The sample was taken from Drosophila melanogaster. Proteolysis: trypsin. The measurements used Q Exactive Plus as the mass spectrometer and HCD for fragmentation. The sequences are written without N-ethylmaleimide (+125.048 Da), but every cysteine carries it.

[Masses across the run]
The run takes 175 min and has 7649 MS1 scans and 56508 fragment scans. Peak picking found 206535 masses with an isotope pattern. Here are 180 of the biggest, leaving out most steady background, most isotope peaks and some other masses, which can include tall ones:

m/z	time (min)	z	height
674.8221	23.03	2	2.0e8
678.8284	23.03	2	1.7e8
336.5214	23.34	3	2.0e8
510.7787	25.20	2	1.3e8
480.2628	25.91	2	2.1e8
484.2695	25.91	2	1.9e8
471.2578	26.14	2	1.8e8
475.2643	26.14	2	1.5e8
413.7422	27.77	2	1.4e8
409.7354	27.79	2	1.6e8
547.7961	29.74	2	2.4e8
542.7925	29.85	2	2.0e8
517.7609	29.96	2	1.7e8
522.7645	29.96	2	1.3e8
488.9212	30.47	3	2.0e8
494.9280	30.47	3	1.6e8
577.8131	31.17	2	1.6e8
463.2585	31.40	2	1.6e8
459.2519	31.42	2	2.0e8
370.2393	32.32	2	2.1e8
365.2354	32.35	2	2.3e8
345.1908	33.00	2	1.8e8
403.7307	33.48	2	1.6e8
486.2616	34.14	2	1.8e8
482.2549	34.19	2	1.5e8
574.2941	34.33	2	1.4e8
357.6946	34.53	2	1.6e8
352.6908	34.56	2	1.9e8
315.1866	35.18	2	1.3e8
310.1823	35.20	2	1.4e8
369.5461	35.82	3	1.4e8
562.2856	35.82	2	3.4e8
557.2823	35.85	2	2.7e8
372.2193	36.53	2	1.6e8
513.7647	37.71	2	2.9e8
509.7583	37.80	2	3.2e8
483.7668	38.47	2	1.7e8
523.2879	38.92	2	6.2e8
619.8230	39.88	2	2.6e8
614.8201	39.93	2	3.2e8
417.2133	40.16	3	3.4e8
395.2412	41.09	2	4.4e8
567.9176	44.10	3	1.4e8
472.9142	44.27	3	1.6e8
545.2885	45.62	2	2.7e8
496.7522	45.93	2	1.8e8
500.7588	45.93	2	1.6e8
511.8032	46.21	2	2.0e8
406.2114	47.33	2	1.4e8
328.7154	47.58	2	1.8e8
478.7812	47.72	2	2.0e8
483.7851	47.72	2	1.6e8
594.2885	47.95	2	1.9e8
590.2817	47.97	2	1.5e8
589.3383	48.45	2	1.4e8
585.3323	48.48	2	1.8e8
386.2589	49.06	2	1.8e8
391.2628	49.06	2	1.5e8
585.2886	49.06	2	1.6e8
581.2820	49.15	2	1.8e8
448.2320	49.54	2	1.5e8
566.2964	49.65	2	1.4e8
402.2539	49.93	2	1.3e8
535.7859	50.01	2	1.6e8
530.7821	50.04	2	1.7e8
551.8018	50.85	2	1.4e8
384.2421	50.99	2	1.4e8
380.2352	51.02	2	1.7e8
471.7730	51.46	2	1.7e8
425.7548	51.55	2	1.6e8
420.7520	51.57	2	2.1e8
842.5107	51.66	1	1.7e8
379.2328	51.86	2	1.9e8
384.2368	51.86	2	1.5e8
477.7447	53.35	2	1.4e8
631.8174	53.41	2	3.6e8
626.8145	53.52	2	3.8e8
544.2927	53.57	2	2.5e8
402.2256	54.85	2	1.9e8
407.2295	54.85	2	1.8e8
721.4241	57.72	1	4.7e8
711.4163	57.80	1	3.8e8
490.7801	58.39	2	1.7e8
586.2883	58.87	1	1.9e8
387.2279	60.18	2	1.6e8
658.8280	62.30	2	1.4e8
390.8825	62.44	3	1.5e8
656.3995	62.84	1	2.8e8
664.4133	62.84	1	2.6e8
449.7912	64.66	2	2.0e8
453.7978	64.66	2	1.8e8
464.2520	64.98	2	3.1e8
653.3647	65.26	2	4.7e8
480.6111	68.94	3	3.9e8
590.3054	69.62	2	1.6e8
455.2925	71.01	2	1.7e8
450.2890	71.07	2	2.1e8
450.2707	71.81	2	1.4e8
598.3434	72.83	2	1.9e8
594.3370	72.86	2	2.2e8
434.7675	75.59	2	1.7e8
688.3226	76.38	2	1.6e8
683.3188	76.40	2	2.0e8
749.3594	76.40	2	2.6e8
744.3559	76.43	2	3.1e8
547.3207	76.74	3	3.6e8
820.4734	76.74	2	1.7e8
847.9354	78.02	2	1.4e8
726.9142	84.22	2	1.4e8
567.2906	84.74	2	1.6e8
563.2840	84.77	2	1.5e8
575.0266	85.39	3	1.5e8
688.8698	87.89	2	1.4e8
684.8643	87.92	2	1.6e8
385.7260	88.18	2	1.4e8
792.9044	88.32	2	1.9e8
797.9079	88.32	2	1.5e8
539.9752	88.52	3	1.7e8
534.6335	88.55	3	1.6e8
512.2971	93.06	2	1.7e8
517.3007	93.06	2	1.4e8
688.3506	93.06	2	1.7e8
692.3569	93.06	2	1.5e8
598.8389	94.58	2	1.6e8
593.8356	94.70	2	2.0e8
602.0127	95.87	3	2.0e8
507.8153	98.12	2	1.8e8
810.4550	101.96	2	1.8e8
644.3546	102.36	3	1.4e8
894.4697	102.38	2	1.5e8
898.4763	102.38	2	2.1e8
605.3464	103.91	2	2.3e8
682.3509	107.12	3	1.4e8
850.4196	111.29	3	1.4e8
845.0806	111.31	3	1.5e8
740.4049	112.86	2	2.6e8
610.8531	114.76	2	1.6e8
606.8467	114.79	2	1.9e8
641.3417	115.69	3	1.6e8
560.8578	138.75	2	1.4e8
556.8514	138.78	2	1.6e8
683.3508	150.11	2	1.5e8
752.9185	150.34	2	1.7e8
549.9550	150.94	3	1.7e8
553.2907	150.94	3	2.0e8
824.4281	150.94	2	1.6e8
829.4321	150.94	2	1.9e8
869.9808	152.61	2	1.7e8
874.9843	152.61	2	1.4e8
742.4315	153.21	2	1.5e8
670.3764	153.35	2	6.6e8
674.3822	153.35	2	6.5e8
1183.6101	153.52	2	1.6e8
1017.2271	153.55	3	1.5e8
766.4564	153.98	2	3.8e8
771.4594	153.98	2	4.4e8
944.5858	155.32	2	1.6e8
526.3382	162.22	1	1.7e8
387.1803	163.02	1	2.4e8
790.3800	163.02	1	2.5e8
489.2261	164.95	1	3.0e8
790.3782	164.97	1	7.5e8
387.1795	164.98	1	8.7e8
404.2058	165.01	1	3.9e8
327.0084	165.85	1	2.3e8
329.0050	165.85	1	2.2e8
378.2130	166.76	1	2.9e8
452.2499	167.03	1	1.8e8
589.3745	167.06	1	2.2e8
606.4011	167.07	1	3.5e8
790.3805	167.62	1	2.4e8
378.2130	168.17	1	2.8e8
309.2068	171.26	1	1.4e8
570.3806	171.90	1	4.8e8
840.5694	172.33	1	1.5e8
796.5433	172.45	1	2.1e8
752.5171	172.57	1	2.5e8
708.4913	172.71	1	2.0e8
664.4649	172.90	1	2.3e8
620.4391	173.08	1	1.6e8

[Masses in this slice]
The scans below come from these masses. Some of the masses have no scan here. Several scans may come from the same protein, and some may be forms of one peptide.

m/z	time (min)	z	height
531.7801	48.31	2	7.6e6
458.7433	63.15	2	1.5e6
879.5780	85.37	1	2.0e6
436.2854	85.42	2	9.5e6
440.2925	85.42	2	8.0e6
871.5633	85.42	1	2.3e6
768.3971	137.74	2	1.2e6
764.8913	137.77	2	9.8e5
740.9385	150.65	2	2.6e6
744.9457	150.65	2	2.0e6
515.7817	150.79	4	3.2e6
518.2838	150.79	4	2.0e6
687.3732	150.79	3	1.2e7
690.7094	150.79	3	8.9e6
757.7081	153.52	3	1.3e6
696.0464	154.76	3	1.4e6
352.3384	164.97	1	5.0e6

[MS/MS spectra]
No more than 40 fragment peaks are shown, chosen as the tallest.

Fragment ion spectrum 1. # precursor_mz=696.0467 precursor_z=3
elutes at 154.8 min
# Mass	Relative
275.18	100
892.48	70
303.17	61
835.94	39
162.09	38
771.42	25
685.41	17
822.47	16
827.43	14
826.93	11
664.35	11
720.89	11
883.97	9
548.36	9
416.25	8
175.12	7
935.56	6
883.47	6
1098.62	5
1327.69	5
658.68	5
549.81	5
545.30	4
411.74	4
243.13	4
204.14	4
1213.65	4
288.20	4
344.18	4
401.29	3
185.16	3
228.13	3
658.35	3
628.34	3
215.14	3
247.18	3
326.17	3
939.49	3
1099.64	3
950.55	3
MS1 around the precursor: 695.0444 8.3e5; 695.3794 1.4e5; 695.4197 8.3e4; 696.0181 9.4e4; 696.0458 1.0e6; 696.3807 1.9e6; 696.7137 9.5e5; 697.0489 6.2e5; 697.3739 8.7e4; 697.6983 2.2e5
Candidate: (+26.02)-IYIETLNDYLHHFILR
How sure: 0.85
Other possibilities: another sequence or form (0.15)
Fragment matches:
y1 175.12
y2 288.20
y3 401.29
y4 548.36
y5 685.41
y6 822.47
y6++ 411.74
y7 935.56
y8 1098.62
y8++ 549.81
y9 1213.65
y10 1327.69
y10++ 664.35
y11++ 720.89
y12++ 771.42
y13++ 835.94
y14++ 892.48
b2 303.17
b3 416.25
b4 545.30
y13-H2O++ 826.93
y13-NH3++ 827.43
y14-H2O++ 883.47
y14-NH3++ 883.97
b5-H2O 628.34
a2 275.18
TL internal 215.14
LN internal 228.13
IE internal 243.13
IET-H2O internal 326.17
IET internal 344.18

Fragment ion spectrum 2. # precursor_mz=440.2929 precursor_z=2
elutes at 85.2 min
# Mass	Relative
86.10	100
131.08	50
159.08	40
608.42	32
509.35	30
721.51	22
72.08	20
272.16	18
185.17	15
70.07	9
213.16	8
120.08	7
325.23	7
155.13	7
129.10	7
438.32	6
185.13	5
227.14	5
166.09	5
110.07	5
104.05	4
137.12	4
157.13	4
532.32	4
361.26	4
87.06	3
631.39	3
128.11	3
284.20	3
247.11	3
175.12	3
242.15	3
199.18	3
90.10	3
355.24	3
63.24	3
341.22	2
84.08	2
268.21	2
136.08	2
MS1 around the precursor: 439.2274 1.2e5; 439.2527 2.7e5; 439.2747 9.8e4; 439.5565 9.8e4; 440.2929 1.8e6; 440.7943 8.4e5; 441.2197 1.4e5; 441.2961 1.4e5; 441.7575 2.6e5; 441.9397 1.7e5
Candidate: SALVALGLK(+8.01)
How sure: 0.99
Fragment matches:
y1 155.13
y2 268.21
y3 325.23
y4 438.32
y5 509.35
y6 608.42
y7 721.51
y7++ 361.26
b2 159.08
b3 272.16
y1-H2O 137.12
a2 131.08
AL-CO internal 157.13
AL internal 185.13
LV-CO internal 185.17
LV internal 213.16
ALG internal 242.15
ALV internal 284.20
VALG internal 341.22
ALVA internal 355.24
Imm-V 72.08
Imm-L/I 86.10

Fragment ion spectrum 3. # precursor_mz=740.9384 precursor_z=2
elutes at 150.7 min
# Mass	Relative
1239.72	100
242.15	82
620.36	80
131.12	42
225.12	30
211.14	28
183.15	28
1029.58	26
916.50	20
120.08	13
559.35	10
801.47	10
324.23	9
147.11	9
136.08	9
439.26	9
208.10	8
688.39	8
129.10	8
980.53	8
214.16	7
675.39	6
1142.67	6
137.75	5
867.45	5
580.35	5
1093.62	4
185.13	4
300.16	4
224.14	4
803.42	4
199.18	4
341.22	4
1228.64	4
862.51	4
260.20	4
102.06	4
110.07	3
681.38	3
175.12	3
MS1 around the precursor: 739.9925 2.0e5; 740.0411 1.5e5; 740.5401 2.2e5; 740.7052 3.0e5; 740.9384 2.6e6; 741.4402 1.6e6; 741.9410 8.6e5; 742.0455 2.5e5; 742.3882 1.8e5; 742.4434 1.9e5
Candidate: IQPLLDLEGELLK
How sure: 0.99
Fragment matches:
y1 147.11
y2 260.20
y5 559.35
y6 688.39
y7 801.47
y8 916.50
y9 1029.58
y10 1142.67
y11 1239.72
y11++ 620.36
b2 242.15
y1-H2O 129.10
y12-H2O++ 675.39
b2-H2O 224.14
b2-NH3 225.12
a2 214.16
PL-CO internal 183.15
PL internal 211.14
LEG internal 300.16
PLL internal 324.23
PLLD internal 439.26
PLLDLE internal 681.38
Imm-E 102.06

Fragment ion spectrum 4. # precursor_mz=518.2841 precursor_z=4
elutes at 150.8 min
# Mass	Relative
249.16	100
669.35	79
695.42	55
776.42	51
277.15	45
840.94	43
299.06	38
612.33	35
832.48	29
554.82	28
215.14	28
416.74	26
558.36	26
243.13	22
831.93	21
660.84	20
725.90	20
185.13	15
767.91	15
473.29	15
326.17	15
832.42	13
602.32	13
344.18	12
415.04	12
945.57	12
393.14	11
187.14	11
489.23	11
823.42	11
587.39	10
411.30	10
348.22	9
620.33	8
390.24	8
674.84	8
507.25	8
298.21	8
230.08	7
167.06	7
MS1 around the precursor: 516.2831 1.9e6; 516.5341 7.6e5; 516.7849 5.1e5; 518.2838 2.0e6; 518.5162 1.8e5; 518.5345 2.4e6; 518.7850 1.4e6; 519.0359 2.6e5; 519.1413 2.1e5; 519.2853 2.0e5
Candidate: IYIETLNDYLHHFILR(+10.01)
How sure: 0.99
Fragment matches:
y1 185.13
y2 298.21
y3 411.30
y4 558.36
y5 695.42
y5++ 348.22
y6 832.48
y6++ 416.74
y7 945.57
y7++ 473.29
y8++ 554.82
y9++ 612.33
y10++ 669.35
y11++ 725.90
y12++ 776.42
y13++ 840.94
b2 277.15
b3 390.24
b5 620.33
y10-NH3++ 660.84
y12-NH3++ 767.91
y13-H2O++ 831.93
y13-NH3++ 832.42
b5-H2O 602.32
a2 249.16
TL-CO internal 187.14
TL internal 215.14
ND internal 230.08
IE internal 243.13
IET-H2O internal 326.17
IET internal 344.18
NDY internal 393.14
YIET internal 507.25

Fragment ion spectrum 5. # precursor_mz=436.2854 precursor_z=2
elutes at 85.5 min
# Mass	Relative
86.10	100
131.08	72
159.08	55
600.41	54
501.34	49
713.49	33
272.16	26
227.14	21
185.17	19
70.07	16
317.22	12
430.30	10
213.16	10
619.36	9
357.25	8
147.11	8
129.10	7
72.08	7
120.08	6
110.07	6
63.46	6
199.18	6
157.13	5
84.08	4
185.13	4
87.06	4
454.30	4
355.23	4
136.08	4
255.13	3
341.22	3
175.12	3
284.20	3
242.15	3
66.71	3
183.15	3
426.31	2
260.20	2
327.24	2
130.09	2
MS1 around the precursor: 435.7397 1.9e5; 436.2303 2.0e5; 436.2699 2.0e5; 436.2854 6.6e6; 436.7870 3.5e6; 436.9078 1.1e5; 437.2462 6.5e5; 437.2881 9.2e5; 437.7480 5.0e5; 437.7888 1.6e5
Relative to scan 2, the neutral mass is about 8.01 Da lighter. The peaks in common include that scan's b2 and b3. Moved by the same mass: scan 2's y1 to 147.11, y2 to 260.20, y3 to 317.22, y4 to 430.30, y5 to 501.34.
Candidate: SALVALGLK
How sure: 0.99
Fragment matches:
y1 147.11
y2 260.20
y3 317.22
y4 430.30
y5 501.34
y6 600.41
y7 713.49
y7++ 357.25
b2 159.08
b3 272.16
y1-H2O 129.10
y1-NH3 130.09
a2 131.08
AL-CO internal 157.13
AL internal 185.13
LV-CO internal 185.17
LV internal 213.16
ALG internal 242.15
ALV internal 284.20
VALG internal 341.22
ALVA internal 355.23
Imm-V 72.08
Imm-K-NH3 84.08
Imm-L/I 86.10

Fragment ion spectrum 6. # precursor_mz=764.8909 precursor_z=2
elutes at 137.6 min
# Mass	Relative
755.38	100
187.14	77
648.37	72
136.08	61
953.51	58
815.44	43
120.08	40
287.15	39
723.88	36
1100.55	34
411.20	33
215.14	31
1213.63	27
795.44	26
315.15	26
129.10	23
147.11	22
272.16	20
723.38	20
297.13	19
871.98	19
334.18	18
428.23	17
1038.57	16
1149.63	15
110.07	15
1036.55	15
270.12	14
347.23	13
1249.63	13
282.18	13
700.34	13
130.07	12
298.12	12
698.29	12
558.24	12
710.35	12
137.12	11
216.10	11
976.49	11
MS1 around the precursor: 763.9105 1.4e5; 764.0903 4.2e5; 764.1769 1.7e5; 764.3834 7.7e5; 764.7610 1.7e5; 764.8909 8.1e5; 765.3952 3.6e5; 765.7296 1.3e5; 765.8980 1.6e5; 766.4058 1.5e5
Candidate: QWLM(+15.99)GTFPGFSIK selected as M+1
How sure: 0.99
Fragment matches:
y1 147.11
y3 347.23
y6 648.37
y7 795.44
y9 953.51
y10 1100.55
y11 1213.63
b2 315.15
b3 428.23
y1-H2O 129.10
y10-CH4SO 1036.55
y11-CH4SO 1149.63
b2-H2O 297.13
b2-NH3 298.12
b3-NH3 411.20
b4-NH3 558.24
a2 287.15
parent-H2O++ 755.38
Imm-F 120.08

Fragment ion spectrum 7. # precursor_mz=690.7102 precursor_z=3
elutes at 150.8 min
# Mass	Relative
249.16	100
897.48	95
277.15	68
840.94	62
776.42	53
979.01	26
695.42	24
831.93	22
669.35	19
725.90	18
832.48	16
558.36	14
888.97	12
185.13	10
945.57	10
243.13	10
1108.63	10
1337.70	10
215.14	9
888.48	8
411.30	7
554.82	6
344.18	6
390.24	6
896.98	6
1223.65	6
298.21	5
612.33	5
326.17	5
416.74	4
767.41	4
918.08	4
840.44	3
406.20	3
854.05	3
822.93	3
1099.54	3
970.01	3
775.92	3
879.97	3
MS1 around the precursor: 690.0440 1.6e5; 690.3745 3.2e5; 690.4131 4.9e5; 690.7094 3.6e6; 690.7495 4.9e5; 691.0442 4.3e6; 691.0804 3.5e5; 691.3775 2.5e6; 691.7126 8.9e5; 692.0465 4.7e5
The same neutral mass as scan 4, in a different charge state and at about the same time. Shared peaks include scan 4's y6++, y7, y8++, y9++, y10++, y11++, y12++ and y13++.
Candidate: IYIETLNDYLHHFILR(+10.01)
How sure: 0.99
Fragment matches:
y1 185.13
y2 298.21
y3 411.30
y4 558.36
y5 695.42
y6 832.48
y6++ 416.74
y7 945.57
y8 1108.63
y8++ 554.82
y9 1223.65
y9++ 612.33
y10 1337.70
y10++ 669.35
y11++ 725.90
y12++ 776.42
y13++ 840.94
y14++ 897.48
y15++ 979.01
b2 277.15
b3 390.24
y12-H2O++ 767.41
y13-H2O++ 831.93
y14-H2O++ 888.48
y14-NH3++ 888.97
y15-H2O++ 970.01
a2 249.16
TL internal 215.14
IE internal 243.13
IET-H2O internal 326.17
IET internal 344.18
YIE internal 406.20

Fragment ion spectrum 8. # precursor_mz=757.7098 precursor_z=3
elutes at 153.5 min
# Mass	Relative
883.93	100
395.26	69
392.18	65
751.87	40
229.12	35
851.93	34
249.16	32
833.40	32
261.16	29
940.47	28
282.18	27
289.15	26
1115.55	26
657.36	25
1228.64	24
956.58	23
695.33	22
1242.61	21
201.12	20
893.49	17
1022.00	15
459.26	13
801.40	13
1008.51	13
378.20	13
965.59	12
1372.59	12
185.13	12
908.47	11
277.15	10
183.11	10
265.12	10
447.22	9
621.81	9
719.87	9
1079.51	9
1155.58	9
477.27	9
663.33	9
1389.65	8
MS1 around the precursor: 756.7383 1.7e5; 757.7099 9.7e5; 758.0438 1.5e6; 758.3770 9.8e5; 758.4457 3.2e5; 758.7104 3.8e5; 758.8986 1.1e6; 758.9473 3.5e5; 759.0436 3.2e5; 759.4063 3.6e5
Candidate: LDYITYLM(+15.99)SFDHVFDIPR(+10.01)
How sure: 0.99
Fragment matches:
y1 185.13
y2 282.18
y3 395.26
y5 657.36
y7 893.49
y8 1008.51
y9 1155.58
y10 1242.61
y10++ 621.81
y11 1389.65
y11++ 695.33
y12++ 751.87
y13++ 833.40
y14++ 883.93
y15++ 940.47
y16++ 1022.00
y17++ 1079.51
b2 229.12
b3 392.18
y11-CH4SO++ 663.33
y12-CH4SO++ 719.87
y13-CH4SO++ 801.40
y14-CH4SO++ 851.93
y15-CH4SO++ 908.47
a2 201.12
YI-CO internal 249.16
TY internal 265.12
YI internal 277.15
YIT internal 378.20

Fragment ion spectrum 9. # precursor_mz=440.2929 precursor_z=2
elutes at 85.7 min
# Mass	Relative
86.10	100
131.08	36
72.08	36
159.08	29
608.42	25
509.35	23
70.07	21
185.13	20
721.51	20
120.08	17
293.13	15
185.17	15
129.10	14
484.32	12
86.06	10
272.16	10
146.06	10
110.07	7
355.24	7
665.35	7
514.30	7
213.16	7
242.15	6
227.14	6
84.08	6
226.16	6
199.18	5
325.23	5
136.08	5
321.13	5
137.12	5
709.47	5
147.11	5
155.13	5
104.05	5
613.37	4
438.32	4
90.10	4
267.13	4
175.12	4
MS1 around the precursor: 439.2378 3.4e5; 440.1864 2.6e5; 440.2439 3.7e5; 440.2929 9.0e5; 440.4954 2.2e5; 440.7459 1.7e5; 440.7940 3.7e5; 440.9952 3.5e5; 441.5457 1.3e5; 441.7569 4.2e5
The same precursor as scan 2 and at about the same time. Recurring here: that scan's b2, b3, y1, y3, y4, y5, y6 and y7.
Candidate: SALVALGLK(+8.01)
How sure: 0.99
Fragment matches:
y1 155.13
y3 325.23
y4 438.32
y5 509.35
y6 608.42
y7 721.51
b2 159.08
b3 272.16
y1-H2O 137.12
a2 131.08
AL internal 185.13
LV-CO internal 185.17
LV internal 213.16
ALG internal 242.15
Imm-V 72.08
Imm-L/I 86.10

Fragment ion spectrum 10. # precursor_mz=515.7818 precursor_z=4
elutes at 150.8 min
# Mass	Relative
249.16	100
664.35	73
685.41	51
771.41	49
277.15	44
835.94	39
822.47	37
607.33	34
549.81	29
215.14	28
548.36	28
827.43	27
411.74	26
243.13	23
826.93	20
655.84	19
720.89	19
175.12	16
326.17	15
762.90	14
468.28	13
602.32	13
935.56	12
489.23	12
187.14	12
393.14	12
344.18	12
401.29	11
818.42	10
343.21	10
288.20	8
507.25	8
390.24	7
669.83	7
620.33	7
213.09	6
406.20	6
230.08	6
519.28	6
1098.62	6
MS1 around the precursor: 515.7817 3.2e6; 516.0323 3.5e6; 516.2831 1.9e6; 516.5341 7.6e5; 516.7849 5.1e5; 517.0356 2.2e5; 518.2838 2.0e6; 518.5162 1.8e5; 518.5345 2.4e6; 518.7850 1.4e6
Against scan 4, this peptide measures about 10.01 Da lighter. Shared peaks include scan 4's b2, b3 and b5. Moved by the same mass: scan 4's y1 to 175.12, y2 to 288.20, y3 to 401.29, y4 to 548.36, y5 to 685.41.
Candidate: IYIETLNDYLHHFILR
How sure: 0.99
Fragment matches:
y1 175.12
y2 288.20
y3 401.29
y4 548.36
y5 685.41
y5++ 343.21
y6 822.47
y6++ 411.74
y7 935.56
y7++ 468.28
y8 1098.62
y8++ 549.81
y9++ 607.33
y10++ 664.35
y11++ 720.89
y12++ 771.41
y13++ 835.94
b2 277.15
b3 390.24
b4 519.28
b5 620.33
y10-NH3++ 655.84
y12-NH3++ 762.90
y13-H2O++ 826.93
y13-NH3++ 827.43
b5-H2O 602.32
a2 249.16
TL-CO internal 187.14
TL internal 215.14
ND internal 230.08
IE internal 243.13
IET-H2O internal 326.17
IET internal 344.18
NDY internal 393.14
YIE internal 406.20
YIET internal 507.25

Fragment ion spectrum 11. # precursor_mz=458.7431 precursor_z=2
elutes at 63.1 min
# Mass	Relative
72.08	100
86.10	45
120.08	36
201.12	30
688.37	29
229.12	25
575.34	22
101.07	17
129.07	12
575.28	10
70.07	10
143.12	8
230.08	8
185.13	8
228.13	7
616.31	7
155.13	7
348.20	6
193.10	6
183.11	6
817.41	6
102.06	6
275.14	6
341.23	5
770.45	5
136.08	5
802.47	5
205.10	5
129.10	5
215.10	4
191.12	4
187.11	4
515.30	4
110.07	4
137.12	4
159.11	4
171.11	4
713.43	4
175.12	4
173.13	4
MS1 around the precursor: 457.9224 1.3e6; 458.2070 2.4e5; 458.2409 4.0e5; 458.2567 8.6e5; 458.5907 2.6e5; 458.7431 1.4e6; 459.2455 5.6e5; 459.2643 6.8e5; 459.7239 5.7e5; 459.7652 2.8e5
Candidate: VELDFQR(+10.01)
How sure: 0.95
Fragment matches:
y1 185.13
y4 575.28
y5 688.37
y6 817.41
b2 229.12
a2 201.12
Imm-V 72.08
Imm-L/I 86.10
Imm-Q 101.07
Imm-E 102.06
Imm-F 120.08

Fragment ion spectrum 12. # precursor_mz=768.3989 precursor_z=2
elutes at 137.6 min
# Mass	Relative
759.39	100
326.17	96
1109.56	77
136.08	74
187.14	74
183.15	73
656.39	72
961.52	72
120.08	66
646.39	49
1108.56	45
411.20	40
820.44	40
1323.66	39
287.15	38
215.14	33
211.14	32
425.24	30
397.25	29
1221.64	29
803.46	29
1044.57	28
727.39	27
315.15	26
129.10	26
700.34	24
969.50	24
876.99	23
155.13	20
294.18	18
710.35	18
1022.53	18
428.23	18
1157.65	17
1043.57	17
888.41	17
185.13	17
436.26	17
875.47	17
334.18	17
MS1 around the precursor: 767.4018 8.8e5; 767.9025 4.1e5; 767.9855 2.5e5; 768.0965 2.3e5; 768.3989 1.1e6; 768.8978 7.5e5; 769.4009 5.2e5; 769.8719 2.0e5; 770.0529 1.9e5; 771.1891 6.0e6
Candidate: QWLM(+15.99)GTFPGFSIK(+8.01)
How sure: 0.99
Fragment matches:
y1 155.13
y6 656.39
y7 803.46
y9 961.52
y10 1108.56
y11 1221.64
b2 315.15
b3 428.23
y11-CH4SO 1157.65
b3-NH3 411.20
a2 287.15
parent-H2O++ 759.39
Imm-F 120.08

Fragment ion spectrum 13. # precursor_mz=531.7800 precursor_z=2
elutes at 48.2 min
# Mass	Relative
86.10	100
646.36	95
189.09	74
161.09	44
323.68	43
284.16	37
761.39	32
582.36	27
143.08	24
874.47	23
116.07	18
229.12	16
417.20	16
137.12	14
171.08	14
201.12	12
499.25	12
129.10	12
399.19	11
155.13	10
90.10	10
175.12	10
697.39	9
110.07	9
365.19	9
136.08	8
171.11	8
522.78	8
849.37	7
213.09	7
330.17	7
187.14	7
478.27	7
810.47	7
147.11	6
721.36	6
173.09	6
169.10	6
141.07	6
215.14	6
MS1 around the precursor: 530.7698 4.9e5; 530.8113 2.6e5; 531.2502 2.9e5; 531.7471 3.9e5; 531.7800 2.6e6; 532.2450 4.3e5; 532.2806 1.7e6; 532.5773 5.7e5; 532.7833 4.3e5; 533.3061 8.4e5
Candidate: STLDPALM(+15.99)AK
How sure: 0.99
Fragment matches:
y1 147.11
y3 365.19
y4 478.27
y6 646.36
y6++ 323.68
y7 761.39
y8 874.47
b2 189.09
b4 417.20
y1-H2O 129.10
y2-NH3 201.12
y6-CH4SO 582.36
y7-CH4SO 697.39
y8-CH4SO 810.47
b2-H2O 171.08
b3-H2O 284.16
b4-H2O 399.19
a2 161.09
parent-H2O++ 522.78
PA internal 169.10
TL-CO internal 187.14
DP internal 213.09
TL internal 215.14
LD internal 229.12
TLD internal 330.17
Imm-L/I 86.10

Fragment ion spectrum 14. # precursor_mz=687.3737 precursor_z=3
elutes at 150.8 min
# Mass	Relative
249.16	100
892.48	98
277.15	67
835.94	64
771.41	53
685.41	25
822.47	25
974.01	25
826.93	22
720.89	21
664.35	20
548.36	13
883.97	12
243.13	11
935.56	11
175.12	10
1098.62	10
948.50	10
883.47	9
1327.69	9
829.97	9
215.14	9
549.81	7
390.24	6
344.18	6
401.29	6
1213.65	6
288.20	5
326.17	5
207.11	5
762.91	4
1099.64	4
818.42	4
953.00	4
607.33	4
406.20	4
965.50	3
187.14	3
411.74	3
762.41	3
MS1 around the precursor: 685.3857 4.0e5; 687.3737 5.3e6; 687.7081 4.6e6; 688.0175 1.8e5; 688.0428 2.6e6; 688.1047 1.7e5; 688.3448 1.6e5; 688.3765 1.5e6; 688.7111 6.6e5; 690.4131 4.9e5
Same neutral mass as scan 10, in a different charge state and at about the same time. The peaks in common include that scan's y7, y8, y8++, y9++, y10++, y11++, y12++ and y13++.
Candidate: IYIETLNDYLHHFILR
How sure: 0.99
Fragment matches:
y1 175.12
y2 288.20
y3 401.29
y4 548.36
y5 685.41
y6 822.47
y6++ 411.74
y7 935.56
y8 1098.62
y8++ 549.81
y9 1213.65
y9++ 607.33
y10 1327.69
y10++ 664.35
y11++ 720.89
y12++ 771.41
y13++ 835.94
y14++ 892.48
y15++ 974.01
b2 277.15
b3 390.24
y12-H2O++ 762.41
y12-NH3++ 762.91
y13-H2O++ 826.93
y14-H2O++ 883.47
y14-NH3++ 883.97
y15-NH3++ 965.50
a2 249.16
TL-CO internal 187.14
TL internal 215.14
IE internal 243.13
IET-H2O internal 326.17
IET internal 344.18
YIE internal 406.20

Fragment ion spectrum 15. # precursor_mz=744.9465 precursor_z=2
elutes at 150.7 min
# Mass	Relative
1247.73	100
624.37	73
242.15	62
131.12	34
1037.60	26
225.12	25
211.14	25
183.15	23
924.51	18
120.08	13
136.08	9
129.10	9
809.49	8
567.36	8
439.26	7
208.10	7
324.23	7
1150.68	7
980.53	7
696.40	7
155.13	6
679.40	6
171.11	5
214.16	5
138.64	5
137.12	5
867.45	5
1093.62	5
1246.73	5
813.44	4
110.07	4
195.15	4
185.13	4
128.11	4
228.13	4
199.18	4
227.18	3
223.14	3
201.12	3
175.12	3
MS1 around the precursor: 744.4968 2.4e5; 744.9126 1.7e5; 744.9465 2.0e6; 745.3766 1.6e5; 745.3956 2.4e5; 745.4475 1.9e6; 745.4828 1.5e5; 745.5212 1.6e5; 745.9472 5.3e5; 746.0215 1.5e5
Against scan 3, the neutral mass is about 8.02 Da heavier. Shared peaks include that scan's b2. Moved by the same mass: scan 3's y1 to 155.13, y5 to 567.36, y6 to 696.40, y7 to 809.49, y8 to 924.51.
Candidate: IQPLLDLEGELLK(+8.01)
How sure: 0.99
Fragment matches:
y1 155.13
y5 567.36
y6 696.40
y7 809.49
y8 924.51
y9 1037.60
y10 1150.68
y11 1247.73
y11++ 624.37
b2 242.15
y1-H2O 137.12
y12-H2O++ 679.40
b2-NH3 225.12
a2 214.16
PL-CO internal 183.15
LL-CO internal 199.18
PL internal 211.14
LL internal 227.18
PLL internal 324.23
PLLD internal 439.26

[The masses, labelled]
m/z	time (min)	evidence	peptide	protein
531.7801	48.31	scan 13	STLDPALM(+15.99)AK	noi
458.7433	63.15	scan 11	VELDFQR(+10.01)	noi
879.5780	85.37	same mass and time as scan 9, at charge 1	SALVALGLK(+8.01)	noi
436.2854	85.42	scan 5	SALVALGLK	noi
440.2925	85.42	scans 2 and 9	SALVALGLK(+8.01)	noi
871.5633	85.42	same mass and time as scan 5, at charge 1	SALVALGLK	noi
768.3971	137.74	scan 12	QWLM(+15.99)GTFPGFSIK(+8.01)	noi
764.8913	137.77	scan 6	QWLM(+15.99)GTFPGFSIK selected as M+1	noi
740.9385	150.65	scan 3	IQPLLDLEGELLK	noi
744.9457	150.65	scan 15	IQPLLDLEGELLK(+8.01)	noi
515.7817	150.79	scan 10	IYIETLNDYLHHFILR	noi
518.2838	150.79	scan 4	IYIETLNDYLHHFILR(+10.01)	noi
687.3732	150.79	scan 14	IYIETLNDYLHHFILR	noi
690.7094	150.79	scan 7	IYIETLNDYLHHFILR(+10.01)	noi
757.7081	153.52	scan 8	LDYITYLM(+15.99)SFDHVFDIPR(+10.01)	noi
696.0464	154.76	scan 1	(+26.02)-IYIETLNDYLHHFILR	noi
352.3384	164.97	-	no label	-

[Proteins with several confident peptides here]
- Scans 1, 2, 3, 4, 5, 6, 7, 8, 9, 10, 11, 12, 13, 14 and 15: 7 peptides of Splicing factor 3A subunit 3 (noi, O46106). These scans cover residues 157-174, 183-231, 265-273 and 292-301 of its 503 residues.